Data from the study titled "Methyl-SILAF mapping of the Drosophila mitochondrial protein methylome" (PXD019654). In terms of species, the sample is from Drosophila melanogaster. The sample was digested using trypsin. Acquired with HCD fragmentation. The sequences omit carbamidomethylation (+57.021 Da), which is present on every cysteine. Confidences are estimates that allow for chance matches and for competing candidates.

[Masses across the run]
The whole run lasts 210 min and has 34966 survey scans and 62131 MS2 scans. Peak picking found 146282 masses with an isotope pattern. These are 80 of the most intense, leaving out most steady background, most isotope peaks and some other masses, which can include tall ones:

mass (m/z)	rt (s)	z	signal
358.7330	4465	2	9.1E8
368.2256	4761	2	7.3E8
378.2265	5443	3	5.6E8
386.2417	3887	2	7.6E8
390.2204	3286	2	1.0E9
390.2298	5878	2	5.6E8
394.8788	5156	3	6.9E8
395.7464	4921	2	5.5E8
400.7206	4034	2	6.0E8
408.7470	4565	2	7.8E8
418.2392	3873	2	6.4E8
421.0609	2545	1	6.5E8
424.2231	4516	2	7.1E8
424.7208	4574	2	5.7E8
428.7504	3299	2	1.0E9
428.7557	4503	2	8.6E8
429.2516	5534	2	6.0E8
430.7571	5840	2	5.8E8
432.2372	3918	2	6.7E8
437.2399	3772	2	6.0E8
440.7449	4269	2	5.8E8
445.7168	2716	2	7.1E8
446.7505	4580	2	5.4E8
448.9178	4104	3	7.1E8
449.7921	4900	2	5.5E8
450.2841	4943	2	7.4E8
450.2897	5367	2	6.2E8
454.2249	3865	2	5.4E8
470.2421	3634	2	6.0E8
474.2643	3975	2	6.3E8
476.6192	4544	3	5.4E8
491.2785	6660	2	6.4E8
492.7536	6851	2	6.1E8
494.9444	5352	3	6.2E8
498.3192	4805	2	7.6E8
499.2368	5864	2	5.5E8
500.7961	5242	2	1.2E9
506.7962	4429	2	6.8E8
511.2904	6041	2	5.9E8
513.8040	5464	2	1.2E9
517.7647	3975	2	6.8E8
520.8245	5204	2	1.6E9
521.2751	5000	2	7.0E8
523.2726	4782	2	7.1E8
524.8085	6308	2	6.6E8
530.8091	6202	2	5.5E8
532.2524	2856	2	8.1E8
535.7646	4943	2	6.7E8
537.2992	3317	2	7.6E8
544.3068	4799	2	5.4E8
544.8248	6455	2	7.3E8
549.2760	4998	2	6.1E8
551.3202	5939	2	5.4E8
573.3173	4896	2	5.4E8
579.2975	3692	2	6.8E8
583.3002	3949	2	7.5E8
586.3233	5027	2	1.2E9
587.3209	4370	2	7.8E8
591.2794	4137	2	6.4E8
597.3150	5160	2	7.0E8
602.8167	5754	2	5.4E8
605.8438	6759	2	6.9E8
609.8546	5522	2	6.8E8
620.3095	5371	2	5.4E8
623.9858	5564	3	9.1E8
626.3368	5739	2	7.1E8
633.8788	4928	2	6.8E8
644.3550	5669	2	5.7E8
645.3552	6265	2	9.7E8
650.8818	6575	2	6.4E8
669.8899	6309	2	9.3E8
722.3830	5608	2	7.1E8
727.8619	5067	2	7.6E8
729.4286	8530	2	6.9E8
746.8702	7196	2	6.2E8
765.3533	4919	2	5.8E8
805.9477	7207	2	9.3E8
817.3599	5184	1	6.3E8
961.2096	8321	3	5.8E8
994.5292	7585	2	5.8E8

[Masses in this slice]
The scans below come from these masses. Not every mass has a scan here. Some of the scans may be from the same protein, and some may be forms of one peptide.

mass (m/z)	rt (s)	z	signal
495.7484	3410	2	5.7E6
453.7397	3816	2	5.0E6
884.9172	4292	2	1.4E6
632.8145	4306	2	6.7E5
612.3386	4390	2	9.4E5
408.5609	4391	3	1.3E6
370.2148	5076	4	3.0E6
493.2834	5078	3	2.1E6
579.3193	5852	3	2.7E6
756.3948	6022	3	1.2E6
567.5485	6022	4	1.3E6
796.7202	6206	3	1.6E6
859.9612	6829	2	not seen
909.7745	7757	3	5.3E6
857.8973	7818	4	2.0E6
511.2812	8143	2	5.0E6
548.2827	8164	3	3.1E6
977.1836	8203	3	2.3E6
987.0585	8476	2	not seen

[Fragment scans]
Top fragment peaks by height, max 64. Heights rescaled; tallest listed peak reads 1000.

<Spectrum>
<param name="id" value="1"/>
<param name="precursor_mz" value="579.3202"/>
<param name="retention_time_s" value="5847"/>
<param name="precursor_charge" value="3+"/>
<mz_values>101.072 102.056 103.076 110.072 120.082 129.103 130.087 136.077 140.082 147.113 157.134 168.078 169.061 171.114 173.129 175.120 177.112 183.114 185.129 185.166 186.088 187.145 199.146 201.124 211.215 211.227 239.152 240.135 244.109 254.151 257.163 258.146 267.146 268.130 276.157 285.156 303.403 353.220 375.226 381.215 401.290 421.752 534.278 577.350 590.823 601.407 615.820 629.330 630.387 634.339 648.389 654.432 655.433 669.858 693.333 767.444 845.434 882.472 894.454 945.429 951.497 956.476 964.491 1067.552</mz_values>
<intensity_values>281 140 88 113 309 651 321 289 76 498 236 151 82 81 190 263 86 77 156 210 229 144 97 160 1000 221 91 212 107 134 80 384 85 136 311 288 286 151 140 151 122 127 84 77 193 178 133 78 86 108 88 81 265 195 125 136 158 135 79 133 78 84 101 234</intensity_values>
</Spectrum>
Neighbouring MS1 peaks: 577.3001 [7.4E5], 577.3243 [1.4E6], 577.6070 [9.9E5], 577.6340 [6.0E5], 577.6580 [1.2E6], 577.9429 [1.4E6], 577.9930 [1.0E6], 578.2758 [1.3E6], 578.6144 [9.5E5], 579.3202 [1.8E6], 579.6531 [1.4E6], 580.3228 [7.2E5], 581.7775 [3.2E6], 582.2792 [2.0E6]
Proposed sequence: QGVLASLGQDHAALVEK
Certainty: very strong
Peak annotations:
  101.072 a1
  102.056 immonium E
  110.072 immonium H
  129.103 y1-H2O
  130.087 y1-NH3
  147.113 y1
  168.078 b2-H2O
  169.061 b2-NH3
  186.088 b2
  257.163 a3
  258.146 y2-H2O
  267.146 b3-H2O
  268.130 b3-NH3
  276.157 y2
  285.156 b3
  375.226 y3
  381.215 b4-NH3
  534.278 y10++
  590.823 y11++
  615.820 b13-H2O++
  630.387 y6
  634.339 y12++
  669.858 y13++
  767.444 y7
  882.472 y8
  951.497 b10-H2O
  1067.552 y10

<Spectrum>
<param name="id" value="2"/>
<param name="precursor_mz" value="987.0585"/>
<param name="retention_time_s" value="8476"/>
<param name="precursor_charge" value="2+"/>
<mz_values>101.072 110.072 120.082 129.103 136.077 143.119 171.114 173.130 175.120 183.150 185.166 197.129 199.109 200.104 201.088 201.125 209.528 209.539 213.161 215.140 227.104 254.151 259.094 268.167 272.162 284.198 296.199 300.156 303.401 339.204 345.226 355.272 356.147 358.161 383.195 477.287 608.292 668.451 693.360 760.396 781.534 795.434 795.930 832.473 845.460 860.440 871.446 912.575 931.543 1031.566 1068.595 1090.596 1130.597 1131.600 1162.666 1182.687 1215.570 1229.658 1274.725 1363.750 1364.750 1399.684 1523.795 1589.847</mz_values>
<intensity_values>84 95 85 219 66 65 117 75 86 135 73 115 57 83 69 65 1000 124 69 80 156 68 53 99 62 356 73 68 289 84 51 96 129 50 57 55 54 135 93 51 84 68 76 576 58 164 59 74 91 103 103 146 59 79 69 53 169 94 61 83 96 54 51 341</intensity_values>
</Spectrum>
Proposed sequence: LGLVPEGGSSYMLPLILGR with an M+1 precursor
Certainty: very strong
Peak annotations:
  136.077 immonium Y
  143.119 a2
  171.114 b2
  175.120 y1
  284.198 b3
  345.226 y3
  383.195 internal VPEG
  668.451 y6
  781.534 y7
  795.434 y15++
  795.930 y15++ isotope
  912.575 y8
  1162.666 y10
  1363.750 y13
  1364.750 y13 isotope
  1589.847 y15

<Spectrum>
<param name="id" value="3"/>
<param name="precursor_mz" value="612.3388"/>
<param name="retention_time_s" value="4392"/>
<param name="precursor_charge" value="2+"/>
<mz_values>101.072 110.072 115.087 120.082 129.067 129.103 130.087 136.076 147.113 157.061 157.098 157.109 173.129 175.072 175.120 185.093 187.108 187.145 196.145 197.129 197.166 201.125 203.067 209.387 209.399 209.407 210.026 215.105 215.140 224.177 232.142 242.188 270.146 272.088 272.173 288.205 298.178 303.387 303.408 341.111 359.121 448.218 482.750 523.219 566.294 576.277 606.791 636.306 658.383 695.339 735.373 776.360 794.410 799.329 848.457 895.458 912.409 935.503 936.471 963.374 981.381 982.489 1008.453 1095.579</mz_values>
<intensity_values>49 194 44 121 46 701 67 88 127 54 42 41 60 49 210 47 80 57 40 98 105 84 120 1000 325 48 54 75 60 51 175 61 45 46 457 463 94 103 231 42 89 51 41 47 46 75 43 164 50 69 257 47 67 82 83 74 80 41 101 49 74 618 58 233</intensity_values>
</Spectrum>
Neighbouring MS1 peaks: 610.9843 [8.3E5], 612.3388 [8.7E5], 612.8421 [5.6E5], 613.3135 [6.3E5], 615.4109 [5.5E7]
Proposed sequence: KISTVEYDIR
Certainty: very strong
Peak annotations:
  136.076 immonium Y
  157.109 y1-H2O
  175.120 y1
  224.177 b2-H2O
  242.188 b2
  288.205 y2
  566.294 y4
  658.383 b6
  695.339 y5
  794.410 y6
  895.458 y7
  936.471 b8
  982.489 y8
  1095.579 y9
Probably mixed in: SDSSLVLDCTK, charge 2, m/z 612.80; its peaks: y1 147.113, b2 203.067, y4 523.219, y5 636.306, y6 735.373, y7 848.457

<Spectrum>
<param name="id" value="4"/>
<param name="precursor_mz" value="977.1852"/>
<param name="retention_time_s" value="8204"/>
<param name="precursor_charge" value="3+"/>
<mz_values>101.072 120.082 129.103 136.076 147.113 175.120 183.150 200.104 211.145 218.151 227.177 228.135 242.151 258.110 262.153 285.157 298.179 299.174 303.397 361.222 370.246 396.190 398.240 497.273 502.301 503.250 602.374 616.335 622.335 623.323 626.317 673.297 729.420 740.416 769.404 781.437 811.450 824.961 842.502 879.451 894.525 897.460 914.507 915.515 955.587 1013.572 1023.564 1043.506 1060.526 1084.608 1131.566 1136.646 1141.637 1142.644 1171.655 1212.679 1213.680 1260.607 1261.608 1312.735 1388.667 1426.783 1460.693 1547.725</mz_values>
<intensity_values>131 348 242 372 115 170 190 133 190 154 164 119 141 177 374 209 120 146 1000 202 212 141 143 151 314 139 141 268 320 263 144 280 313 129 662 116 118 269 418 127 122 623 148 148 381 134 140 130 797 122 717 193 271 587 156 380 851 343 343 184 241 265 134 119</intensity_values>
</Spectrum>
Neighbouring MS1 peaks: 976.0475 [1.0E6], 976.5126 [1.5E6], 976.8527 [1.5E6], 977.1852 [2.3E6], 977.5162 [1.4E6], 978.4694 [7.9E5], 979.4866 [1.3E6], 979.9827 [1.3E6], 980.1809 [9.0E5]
Proposed sequence: SKASEILLLSEPLSAQEAYQFNFVSR with an M+2 precursor
Certainty: strong
Next best: SKASEILLLSEPLSAQ(+0.98)EAYQFNFVSR with an M+1 precursor [very weak]
A deamidated peptide is hard to tell from a heavier isotope of the unmodified one.
Peak annotations for the first candidate:
  101.072 immonium Q
  120.082 immonium F
  136.076 immonium Y
  175.120 y1
  183.150 internal PL-CO
  200.104 internal AQ
  211.145 internal PL
  227.177 internal IL
  258.110 internal QE
  262.153 y2
  298.179 internal PLS
  361.222 y3
  497.273 internal PLSAQ
  503.250 b5
  616.335 b6
  622.335 y5
  626.317 internal PLSAQE
  729.420 b7
  769.404 y6
  842.502 b8
  879.451 y7-H2O
  897.460 y7
  955.587 b9
  1060.526 y8
  1131.566 y9
  1171.655 b11
  1260.607 y10
  1261.608 y10 isotope
  1388.667 y11

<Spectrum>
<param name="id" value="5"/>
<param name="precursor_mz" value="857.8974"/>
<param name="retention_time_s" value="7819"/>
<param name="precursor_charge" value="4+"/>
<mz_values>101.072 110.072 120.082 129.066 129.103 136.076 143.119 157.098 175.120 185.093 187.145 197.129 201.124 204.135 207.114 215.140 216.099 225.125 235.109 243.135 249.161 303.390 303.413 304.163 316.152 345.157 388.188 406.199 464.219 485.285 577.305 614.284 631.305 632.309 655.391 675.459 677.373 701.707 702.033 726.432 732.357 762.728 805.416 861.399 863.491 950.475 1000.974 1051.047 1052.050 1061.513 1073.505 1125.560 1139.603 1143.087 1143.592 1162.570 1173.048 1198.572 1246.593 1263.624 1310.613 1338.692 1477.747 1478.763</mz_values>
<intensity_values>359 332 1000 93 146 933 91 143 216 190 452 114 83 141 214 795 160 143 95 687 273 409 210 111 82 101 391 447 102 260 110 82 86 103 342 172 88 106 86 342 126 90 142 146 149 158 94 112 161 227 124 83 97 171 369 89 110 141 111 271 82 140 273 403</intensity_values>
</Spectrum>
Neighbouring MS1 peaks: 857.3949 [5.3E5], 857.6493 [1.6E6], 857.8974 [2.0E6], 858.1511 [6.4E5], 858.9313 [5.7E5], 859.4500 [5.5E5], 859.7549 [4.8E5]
Proposed sequence: FSQSDLEQFAQFTGDHNYIHSLETPTEER with an M+2 precursor
Certainty: strong
Peak annotations:
  101.072 immonium Q
  110.072 immonium H
  120.082 immonium F
  136.076 immonium Y
  175.120 y1
  207.114 a2
  235.109 b2
  304.163 y2
  316.152 y5++
  345.157 b3-H2O
  614.284 y15+++
  631.305 y5
  632.309 y5 isotope
  732.357 y6
  861.399 y7
  1061.513 y9
  1073.505 y18++
  1173.048 y20++
  1198.572 y10
  1246.593 y21++
  1310.613 y22++

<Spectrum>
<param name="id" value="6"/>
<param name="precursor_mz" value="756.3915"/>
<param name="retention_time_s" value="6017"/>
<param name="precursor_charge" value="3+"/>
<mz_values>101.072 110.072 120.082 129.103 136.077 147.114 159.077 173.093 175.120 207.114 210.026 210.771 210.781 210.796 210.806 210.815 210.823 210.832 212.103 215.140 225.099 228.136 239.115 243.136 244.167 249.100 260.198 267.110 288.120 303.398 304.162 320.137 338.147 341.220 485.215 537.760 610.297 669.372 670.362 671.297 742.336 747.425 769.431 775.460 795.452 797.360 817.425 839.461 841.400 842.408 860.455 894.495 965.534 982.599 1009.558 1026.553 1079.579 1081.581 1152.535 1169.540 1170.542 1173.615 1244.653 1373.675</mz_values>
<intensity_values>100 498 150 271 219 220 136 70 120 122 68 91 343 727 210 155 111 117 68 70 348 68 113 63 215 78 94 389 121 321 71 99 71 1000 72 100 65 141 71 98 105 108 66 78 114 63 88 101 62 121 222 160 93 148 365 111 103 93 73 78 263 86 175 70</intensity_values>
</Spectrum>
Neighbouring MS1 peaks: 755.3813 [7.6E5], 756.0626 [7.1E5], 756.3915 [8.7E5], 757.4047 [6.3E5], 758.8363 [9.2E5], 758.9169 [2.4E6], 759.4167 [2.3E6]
Proposed sequence: SHSNALHQQALNAFASTEVLK with an M+1 precursor
Certainty: weak
Next best: SHSNALHQQALN(+0.98)AFASTEVLK [very weak]; SHSNALHQ(+0.98)QALNAFASTEVLK [very weak]; SHSNALHQQ(+0.98)ALNAFASTEVLK [very weak]
A deamidated peptide is hard to tell from a heavier isotope of the unmodified one.
Peak annotations for the first candidate:
  101.072 immonium Q
  110.072 immonium H
  120.082 immonium F
  129.103 y1-H2O
  147.114 y1
  225.099 b2
  260.198 y2
  537.760 b10++
  610.297 b6
  747.425 y7
  894.495 y8
  965.534 y9
  1079.579 y10

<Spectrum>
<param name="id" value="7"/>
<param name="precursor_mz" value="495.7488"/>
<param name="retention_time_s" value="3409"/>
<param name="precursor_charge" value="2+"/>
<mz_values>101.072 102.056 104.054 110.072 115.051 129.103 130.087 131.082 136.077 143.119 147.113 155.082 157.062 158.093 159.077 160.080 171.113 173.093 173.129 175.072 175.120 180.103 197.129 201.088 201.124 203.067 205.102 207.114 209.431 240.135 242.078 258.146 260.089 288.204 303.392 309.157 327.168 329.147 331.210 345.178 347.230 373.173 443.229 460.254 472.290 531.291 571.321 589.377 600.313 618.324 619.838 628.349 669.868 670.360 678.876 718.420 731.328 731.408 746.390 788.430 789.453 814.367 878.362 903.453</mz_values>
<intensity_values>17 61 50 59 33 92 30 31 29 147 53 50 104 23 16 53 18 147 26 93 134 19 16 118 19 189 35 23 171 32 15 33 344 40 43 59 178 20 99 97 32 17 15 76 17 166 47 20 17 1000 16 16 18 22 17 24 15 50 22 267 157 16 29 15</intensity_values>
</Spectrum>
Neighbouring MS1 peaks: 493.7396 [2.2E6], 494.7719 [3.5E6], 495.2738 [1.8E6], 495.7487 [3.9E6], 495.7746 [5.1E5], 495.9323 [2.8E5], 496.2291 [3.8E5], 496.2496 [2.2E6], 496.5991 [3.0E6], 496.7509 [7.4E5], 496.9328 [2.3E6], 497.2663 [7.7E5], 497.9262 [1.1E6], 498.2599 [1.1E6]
Proposed sequence: SDGISAEGVR
Certainty: very strong
Peak annotations:
  102.056 immonium E
  131.082 internal SA-CO
  143.119 internal GI-CO
  158.093 y1-NH3
  159.077 internal SA
  171.113 internal GI
  173.093 internal AE-CO
  173.129 internal IS-CO
  175.072 a2
  175.120 y1
  201.088 internal AE
  201.124 internal IS
  203.067 b2
  240.135 internal GIS-H2O
  242.078 b3-H2O
  258.146 internal GIS
  260.089 b3
  331.210 y3
  345.178 a4
  373.173 b4
  443.229 y4-NH3
  460.254 y4
  531.291 y5
  600.313 y6-H2O
  618.324 y6
  731.408 y7
  788.430 y8
  903.453 y9

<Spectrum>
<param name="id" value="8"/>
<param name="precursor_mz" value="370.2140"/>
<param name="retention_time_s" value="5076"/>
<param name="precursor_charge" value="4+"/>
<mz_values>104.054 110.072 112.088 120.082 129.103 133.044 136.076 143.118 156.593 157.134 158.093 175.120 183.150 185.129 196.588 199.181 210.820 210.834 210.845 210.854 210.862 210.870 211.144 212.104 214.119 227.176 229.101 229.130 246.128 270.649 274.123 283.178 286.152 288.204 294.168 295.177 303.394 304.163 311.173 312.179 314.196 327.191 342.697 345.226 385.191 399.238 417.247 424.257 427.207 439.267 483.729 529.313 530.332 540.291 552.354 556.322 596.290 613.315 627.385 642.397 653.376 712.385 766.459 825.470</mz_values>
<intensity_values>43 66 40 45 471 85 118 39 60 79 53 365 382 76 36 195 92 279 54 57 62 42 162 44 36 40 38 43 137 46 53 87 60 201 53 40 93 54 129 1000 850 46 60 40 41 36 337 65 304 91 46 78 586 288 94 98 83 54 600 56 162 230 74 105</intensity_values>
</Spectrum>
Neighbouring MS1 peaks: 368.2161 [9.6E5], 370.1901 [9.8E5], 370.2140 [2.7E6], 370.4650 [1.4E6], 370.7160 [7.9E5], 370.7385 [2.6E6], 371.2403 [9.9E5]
Proposed sequence: CLKPGGVLLIDHR
Certainty: very strong
Peak annotations:
  110.072 immonium H
  112.088 immonium R-NH3
  133.044 a1
  156.593 y2++
  158.093 y1-NH3
  175.120 y1
  212.104 internal PGG
  214.119 internal GGV
  246.128 a2
  270.649 y4++
  274.123 b2
  283.178 internal KPG
  294.168 y2-H2O
  311.173 internal PGGV
  312.179 y2
  327.191 y5++
  385.191 b3-NH3
  424.257 internal PGGVL
  427.207 y3
  540.291 y4
  596.290 b6-NH3
  613.315 b6
  653.376 y5
  712.385 b7
  766.459 y6
  825.470 b8

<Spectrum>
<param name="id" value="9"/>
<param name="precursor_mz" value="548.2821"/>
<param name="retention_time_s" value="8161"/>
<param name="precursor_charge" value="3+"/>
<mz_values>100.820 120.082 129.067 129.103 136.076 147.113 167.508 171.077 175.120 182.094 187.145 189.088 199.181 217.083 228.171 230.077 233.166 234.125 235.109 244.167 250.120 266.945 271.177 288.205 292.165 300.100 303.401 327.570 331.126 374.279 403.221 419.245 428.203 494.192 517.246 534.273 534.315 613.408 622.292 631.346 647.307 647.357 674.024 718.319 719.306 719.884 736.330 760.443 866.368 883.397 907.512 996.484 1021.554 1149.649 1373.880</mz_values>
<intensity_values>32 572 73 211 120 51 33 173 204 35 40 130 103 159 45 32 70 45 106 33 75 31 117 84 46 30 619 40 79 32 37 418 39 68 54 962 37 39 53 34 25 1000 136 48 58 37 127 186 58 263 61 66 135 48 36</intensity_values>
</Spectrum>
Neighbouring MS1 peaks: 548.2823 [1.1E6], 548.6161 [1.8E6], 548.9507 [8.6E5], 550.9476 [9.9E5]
Proposed sequence: TDNYKNFLIDMLR
Certainty: very strong
Peak annotations:
  120.082 immonium F
  136.076 immonium Y
  175.120 y1
  189.088 a2
  217.083 b2
  230.077 internal DN
  271.177 y2-NH3
  288.205 y2
  292.165 internal YK
  331.126 b3
  419.245 y3
  494.192 b4
  517.246 y4-NH3
  534.273 y4
  622.292 b5
  647.357 y5
  718.319 b6-H2O
  719.306 b6-NH3
  736.330 b6
  760.443 y6
  866.368 b7-NH3
  883.397 b7
  907.512 y7
  996.484 b8
  1021.554 y8
  1149.649 y9

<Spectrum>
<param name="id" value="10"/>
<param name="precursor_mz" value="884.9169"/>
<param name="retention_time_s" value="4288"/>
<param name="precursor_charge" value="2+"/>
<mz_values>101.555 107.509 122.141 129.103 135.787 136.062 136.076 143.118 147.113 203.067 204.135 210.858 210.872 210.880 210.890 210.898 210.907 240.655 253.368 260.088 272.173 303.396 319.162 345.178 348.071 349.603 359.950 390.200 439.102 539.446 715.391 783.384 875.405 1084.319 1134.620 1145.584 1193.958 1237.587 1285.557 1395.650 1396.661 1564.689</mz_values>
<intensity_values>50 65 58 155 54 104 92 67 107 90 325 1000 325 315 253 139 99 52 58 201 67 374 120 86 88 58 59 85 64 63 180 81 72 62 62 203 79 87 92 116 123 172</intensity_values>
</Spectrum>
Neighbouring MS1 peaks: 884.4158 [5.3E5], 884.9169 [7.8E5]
Proposed sequence: SDGISAEGVRDQYADGK with an M+1 precursor
Certainty: very strong
Peak annotations:
  129.103 y1-H2O
  136.076 immonium Y
  147.113 y1
  203.067 b2
  204.135 y2
  260.088 b3
  319.162 y3
  390.200 y4
  783.384 y15++
  875.405 precursor-H2O++
  1237.587 y11
  1395.650 y13
  1396.661 y13 isotope
  1564.689 b15

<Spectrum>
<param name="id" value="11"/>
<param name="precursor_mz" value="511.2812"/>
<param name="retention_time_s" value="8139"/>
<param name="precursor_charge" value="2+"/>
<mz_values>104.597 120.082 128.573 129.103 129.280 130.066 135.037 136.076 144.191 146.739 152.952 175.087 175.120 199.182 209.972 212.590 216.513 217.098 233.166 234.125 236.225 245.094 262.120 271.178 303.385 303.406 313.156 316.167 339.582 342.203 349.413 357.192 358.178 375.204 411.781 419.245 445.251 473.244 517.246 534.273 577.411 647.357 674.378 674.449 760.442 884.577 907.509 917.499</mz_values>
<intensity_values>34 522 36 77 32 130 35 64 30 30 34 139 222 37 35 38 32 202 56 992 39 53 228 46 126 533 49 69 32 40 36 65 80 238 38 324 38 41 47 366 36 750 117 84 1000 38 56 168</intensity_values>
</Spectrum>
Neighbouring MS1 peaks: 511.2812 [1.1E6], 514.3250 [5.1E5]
Relative to scan 9, the neutral mass is about 621.28 Da lighter. Recurring here: that scan's y1, y3, y4, y5, y6 and y7. Shifted by that mass: scan 9's b7 to 262.120 (b2 here), b8 to 375.204 (b3 here).
Proposed sequence: NFLIDMLR
Certainty: very strong
Peak annotations:
  120.082 immonium F
  175.120 y1
  234.125 a2
  245.094 b2-NH3
  262.120 b2
  271.178 y2-NH3
  342.203 internal LID
  357.192 b3-H2O
  358.178 b3-NH3
  375.204 b3
  419.245 y3
  445.251 y7-H2O++
  473.244 internal LIDM
  517.246 y4-NH3
  534.273 y4
  647.357 y5
  760.442 y6
  907.509 y7

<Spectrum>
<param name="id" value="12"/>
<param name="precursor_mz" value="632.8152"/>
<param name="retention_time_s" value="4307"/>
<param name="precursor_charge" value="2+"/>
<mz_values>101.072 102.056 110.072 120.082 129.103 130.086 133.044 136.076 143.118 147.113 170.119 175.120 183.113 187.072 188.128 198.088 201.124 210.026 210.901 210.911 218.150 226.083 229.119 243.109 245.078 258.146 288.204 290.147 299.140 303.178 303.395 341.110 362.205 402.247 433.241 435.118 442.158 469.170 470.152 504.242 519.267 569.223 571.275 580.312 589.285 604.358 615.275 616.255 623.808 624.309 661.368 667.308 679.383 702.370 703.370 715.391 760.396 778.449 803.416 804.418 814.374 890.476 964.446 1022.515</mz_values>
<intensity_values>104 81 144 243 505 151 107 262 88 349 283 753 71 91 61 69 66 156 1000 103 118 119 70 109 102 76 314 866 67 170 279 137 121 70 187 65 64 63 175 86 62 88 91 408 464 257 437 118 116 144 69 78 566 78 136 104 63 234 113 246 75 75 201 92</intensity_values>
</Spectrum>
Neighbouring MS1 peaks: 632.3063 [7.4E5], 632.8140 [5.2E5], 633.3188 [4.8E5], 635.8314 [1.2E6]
Proposed sequence: QNDEVVFAGSAK
Certainty: very strong
Peak annotations:
  101.072 a1
  102.056 immonium E
  120.082 immonium F
  129.103 y1-H2O
  130.086 y1-NH3
  147.113 y1
  201.124 y2-NH3
  218.150 y2
  226.083 b2-NH3
  243.109 b2
  341.110 b3-NH3
  362.205 y4
  433.241 y5
  469.170 b4-H2O
  470.152 b4-NH3
  569.223 b5-NH3
  580.312 y6
  623.808 precursor-H2O++
  624.309 precursor-H2O++ isotope
  661.368 y7-H2O
  667.308 b6-H2O
  679.383 y7
  778.449 y8
  814.374 b7-H2O
  1022.515 y10

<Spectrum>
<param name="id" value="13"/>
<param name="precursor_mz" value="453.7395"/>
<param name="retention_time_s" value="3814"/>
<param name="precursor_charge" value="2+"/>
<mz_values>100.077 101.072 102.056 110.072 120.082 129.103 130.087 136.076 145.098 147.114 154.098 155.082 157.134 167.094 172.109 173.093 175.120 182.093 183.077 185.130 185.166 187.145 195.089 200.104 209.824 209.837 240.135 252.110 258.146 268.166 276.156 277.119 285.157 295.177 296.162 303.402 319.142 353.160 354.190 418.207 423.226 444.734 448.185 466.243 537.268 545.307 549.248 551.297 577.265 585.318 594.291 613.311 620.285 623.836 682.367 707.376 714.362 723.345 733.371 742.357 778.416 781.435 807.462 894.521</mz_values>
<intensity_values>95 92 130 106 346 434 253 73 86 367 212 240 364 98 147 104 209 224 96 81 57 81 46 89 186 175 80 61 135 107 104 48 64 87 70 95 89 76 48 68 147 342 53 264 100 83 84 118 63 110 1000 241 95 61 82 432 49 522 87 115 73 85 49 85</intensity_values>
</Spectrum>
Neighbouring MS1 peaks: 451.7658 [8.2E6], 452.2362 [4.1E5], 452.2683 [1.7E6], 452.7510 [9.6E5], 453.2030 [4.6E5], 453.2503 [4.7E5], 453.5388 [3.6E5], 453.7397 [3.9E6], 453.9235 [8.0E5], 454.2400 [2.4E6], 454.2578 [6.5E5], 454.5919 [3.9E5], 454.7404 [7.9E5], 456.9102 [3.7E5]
Proposed sequence: QAIGNFEK
Certainty: very strong
Peak annotations:
  101.072 a1
  102.056 immonium E
  120.082 immonium F
  129.103 y1-H2O
  130.087 y1-NH3
  147.114 y1
  157.134 internal AI-CO
  172.109 a2
  182.093 b2-H2O
  183.077 b2-NH3
  185.130 internal AI
  200.104 b2
  258.146 y2-H2O
  276.156 y2
  277.119 internal FE
  285.157 internal IGN
  295.177 b3-H2O
  296.162 b3-NH3
  319.142 internal GNF
  354.190 y6++
  423.226 y3
  444.734 precursor-H2O++
  448.185 internal GNFE
  466.243 b5-H2O
  537.268 y4
  577.265 y5-NH3
  594.291 y5
  613.311 b6-H2O
  707.376 y6
  742.357 b7-H2O
  778.416 y7

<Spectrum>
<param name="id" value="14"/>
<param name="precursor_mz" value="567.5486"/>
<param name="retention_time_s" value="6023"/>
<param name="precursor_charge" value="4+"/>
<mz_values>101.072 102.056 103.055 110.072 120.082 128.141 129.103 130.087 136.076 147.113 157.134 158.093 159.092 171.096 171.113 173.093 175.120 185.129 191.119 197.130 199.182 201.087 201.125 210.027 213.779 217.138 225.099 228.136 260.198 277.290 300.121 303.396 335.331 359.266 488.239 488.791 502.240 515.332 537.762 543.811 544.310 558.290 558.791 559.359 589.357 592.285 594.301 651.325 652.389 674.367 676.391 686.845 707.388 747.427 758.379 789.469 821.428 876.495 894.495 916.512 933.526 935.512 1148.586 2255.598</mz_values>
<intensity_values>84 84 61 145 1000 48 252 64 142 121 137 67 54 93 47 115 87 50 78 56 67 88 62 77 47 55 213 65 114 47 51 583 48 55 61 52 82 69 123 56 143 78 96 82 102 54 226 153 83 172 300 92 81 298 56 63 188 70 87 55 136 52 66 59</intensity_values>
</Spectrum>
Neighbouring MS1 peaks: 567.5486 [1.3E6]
Proposed sequence: SHSNALHQQALNAFASTEVLK with an M+1 precursor
Certainty: very strong
Peak annotations:
  101.072 immonium Q
  102.056 immonium E
  110.072 immonium H
  120.082 immonium F
  129.103 y1-H2O
  130.087 y1-NH3
  147.113 y1
  157.134 internal AL-CO
  185.129 internal AL
  225.099 b2
  228.136 internal LN
  260.198 y2
  359.266 y3
  502.240 b9++
  537.762 b10++
  589.357 y5
  592.285 b6-H2O
  594.301 b11++
  651.325 b12++
  676.391 y6
  686.845 b13++
  747.427 y7
  876.495 y8-H2O
  894.495 y8

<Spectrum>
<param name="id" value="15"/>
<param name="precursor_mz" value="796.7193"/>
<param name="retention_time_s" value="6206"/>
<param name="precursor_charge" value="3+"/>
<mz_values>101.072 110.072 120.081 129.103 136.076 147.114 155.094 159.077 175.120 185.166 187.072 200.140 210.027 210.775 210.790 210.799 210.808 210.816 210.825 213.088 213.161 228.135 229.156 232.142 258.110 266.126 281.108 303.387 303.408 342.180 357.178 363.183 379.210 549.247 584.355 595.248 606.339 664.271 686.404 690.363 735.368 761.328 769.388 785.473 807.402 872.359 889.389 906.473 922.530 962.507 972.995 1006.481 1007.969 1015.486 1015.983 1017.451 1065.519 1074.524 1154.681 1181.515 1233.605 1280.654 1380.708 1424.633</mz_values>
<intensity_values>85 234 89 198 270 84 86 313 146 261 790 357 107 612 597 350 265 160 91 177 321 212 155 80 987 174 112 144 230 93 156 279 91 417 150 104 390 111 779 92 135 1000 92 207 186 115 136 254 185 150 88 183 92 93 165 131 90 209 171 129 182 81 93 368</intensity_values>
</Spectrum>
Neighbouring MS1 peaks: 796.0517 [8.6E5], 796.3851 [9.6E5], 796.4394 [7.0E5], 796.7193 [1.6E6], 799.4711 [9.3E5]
Proposed sequence: DAAVGGIIHQPFYQQPDGEMGR with an M+2 precursor
Certainty: very strong
Peak annotations:
  101.072 immonium Q
  110.072 immonium H
  120.081 immonium F
  136.076 immonium Y
  159.077 a2
  175.120 y1
  187.072 b2
  213.088 internal PD
  228.135 internal AVG
  232.142 y2
  258.110 b3
  266.126 internal HQ
  357.178 b4
  363.183 y3
  379.210 internal IHQ
  549.247 y5
  664.271 y6
  761.328 y7
  872.359 y8-NH3
  889.389 y8
  962.507 b10
  1006.481 y18-H2O++
  1015.486 y18++
  1015.983 y18++ isotope
  1017.451 y9
  1424.633 y12

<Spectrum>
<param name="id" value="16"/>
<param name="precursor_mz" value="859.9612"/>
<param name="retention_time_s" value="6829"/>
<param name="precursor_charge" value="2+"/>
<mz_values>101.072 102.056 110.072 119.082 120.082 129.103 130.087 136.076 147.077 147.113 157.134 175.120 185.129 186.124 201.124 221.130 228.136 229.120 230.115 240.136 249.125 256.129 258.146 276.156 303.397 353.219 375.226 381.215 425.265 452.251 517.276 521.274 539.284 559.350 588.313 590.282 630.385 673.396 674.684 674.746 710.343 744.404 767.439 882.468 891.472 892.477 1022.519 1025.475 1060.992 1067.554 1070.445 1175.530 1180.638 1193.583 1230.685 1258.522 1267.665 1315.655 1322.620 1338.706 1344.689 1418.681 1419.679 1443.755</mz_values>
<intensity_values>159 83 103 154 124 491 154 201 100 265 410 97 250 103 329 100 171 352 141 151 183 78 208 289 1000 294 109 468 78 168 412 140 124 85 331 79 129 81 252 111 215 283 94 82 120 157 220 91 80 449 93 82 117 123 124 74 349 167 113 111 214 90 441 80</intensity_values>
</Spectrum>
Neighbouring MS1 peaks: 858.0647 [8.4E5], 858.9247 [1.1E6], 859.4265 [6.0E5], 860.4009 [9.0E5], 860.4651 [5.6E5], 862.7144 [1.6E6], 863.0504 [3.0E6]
Compared with scan 1, this peptide measures about 17.03 Da lighter. The peaks in common include scan 1's y1, y2, y3, y6, y7, y8 and y10.
Proposed sequence: (-17.03)-QGVLASLGQDHAALVEK
Certainty: very strong
Peak annotations:
  101.072 immonium Q
  102.056 immonium E
  110.072 immonium H
  129.103 y1-H2O
  130.087 y1-NH3
  147.113 y1
  240.136 a3
  258.146 y2-H2O
  276.156 y2
  353.219 a4
  375.226 y3
  381.215 b4
  452.251 b5
  521.274 b6-H2O
  539.284 b6
  559.350 y5
  630.385 y6
  767.439 y7
  882.468 y8
  1067.554 y10
  1180.638 y11
  1267.665 y12
  1338.706 y13
  1344.689 b14
  1443.755 b15

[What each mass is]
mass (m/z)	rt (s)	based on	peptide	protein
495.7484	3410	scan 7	SDGISAEGVR	Gnmt
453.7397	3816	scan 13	QAIGNFEK	Gnmt
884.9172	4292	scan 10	SDGISAEGVRDQYADGK with an M+1 precursor	Gnmt
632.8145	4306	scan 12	QNDEVVFAGSAK	Uncharacterized protein, isoform A (Q9VEV6)
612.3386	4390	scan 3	KISTVEYDIR	Uncharacterized protein, isoform A (Q9VEV6)
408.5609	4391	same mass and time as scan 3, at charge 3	KISTVEYDIR	Uncharacterized protein, isoform A (Q9VEV6)
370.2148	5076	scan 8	CLKPGGVLLIDHR	Gnmt
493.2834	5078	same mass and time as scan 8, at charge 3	CLKPGGVLLIDHR	Gnmt
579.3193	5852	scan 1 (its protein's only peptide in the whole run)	QGVLASLGQDHAALVEK	3'(2'),5'-bisphosphate nucleotidase 1 (Q9VAG9) (rests on one peptide)
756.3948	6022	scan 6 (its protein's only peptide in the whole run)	SHSNALHQQALNAFASTEVLK with an M+1 precursor (uncertain)	3'(2'),5'-bisphosphate nucleotidase 1 (Q9VAG9) (rests on one peptide)
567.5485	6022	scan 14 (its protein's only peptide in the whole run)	SHSNALHQQALNAFASTEVLK with an M+1 precursor	3'(2'),5'-bisphosphate nucleotidase 1 (Q9VAG9) (rests on one peptide)
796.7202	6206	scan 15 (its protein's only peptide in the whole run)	DAAVGGIIHQPFYQQPDGEMGR with an M+2 precursor	3'(2'),5'-bisphosphate nucleotidase 1 (Q9VAG9) (rests on one peptide)
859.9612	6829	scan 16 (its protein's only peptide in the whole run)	(-17.03)-QGVLASLGQDHAALVEK	3'(2'),5'-bisphosphate nucleotidase 1 (Q9VAG9) (rests on one peptide)
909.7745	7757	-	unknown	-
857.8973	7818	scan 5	FSQSDLEQFAQFTGDHNYIHSLETPTEER with an M+2 precursor	Uncharacterized protein, isoform A (Q9VEV6)
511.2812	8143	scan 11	NFLIDMLR	Gnmt
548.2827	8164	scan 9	TDNYKNFLIDMLR	Gnmt
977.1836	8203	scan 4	SKASEILLLSEPLSAQEAYQFNFVSR with an M+2 precursor	Dci
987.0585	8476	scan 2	LGLVPEGGSSYMLPLILGR with an M+1 precursor	Dci

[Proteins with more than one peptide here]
- Scans 1, 6, 14, 15 and 16: 3 peptides of 3'(2'),5'-bisphosphate nucleotidase 1 (Dmel\CG7789, Q9VAG9). These scans cover residues 142-163, 193-213 and 278-294 of its 306 residues.
- Scans 2 and 4: 2 peptides of GH11143p (Dci, Q8MR61). These scans cover residues 144-188 of its 265 residues.
- Scans 3, 5 and 12: 3 peptides of Uncharacterized protein, isoform A (Dmel\CG14881, Q9VEV6). These scans cover residues 178-206 and 260-281 of its 286 residues.
- Scans 7, 8, 9, 10, 11 and 13: 6 peptides of Glycine N-methyltransferase (Gnmt, Q9VG42). These scans cover residues 13-29, 45-57 and 161-181 of its 289 residues.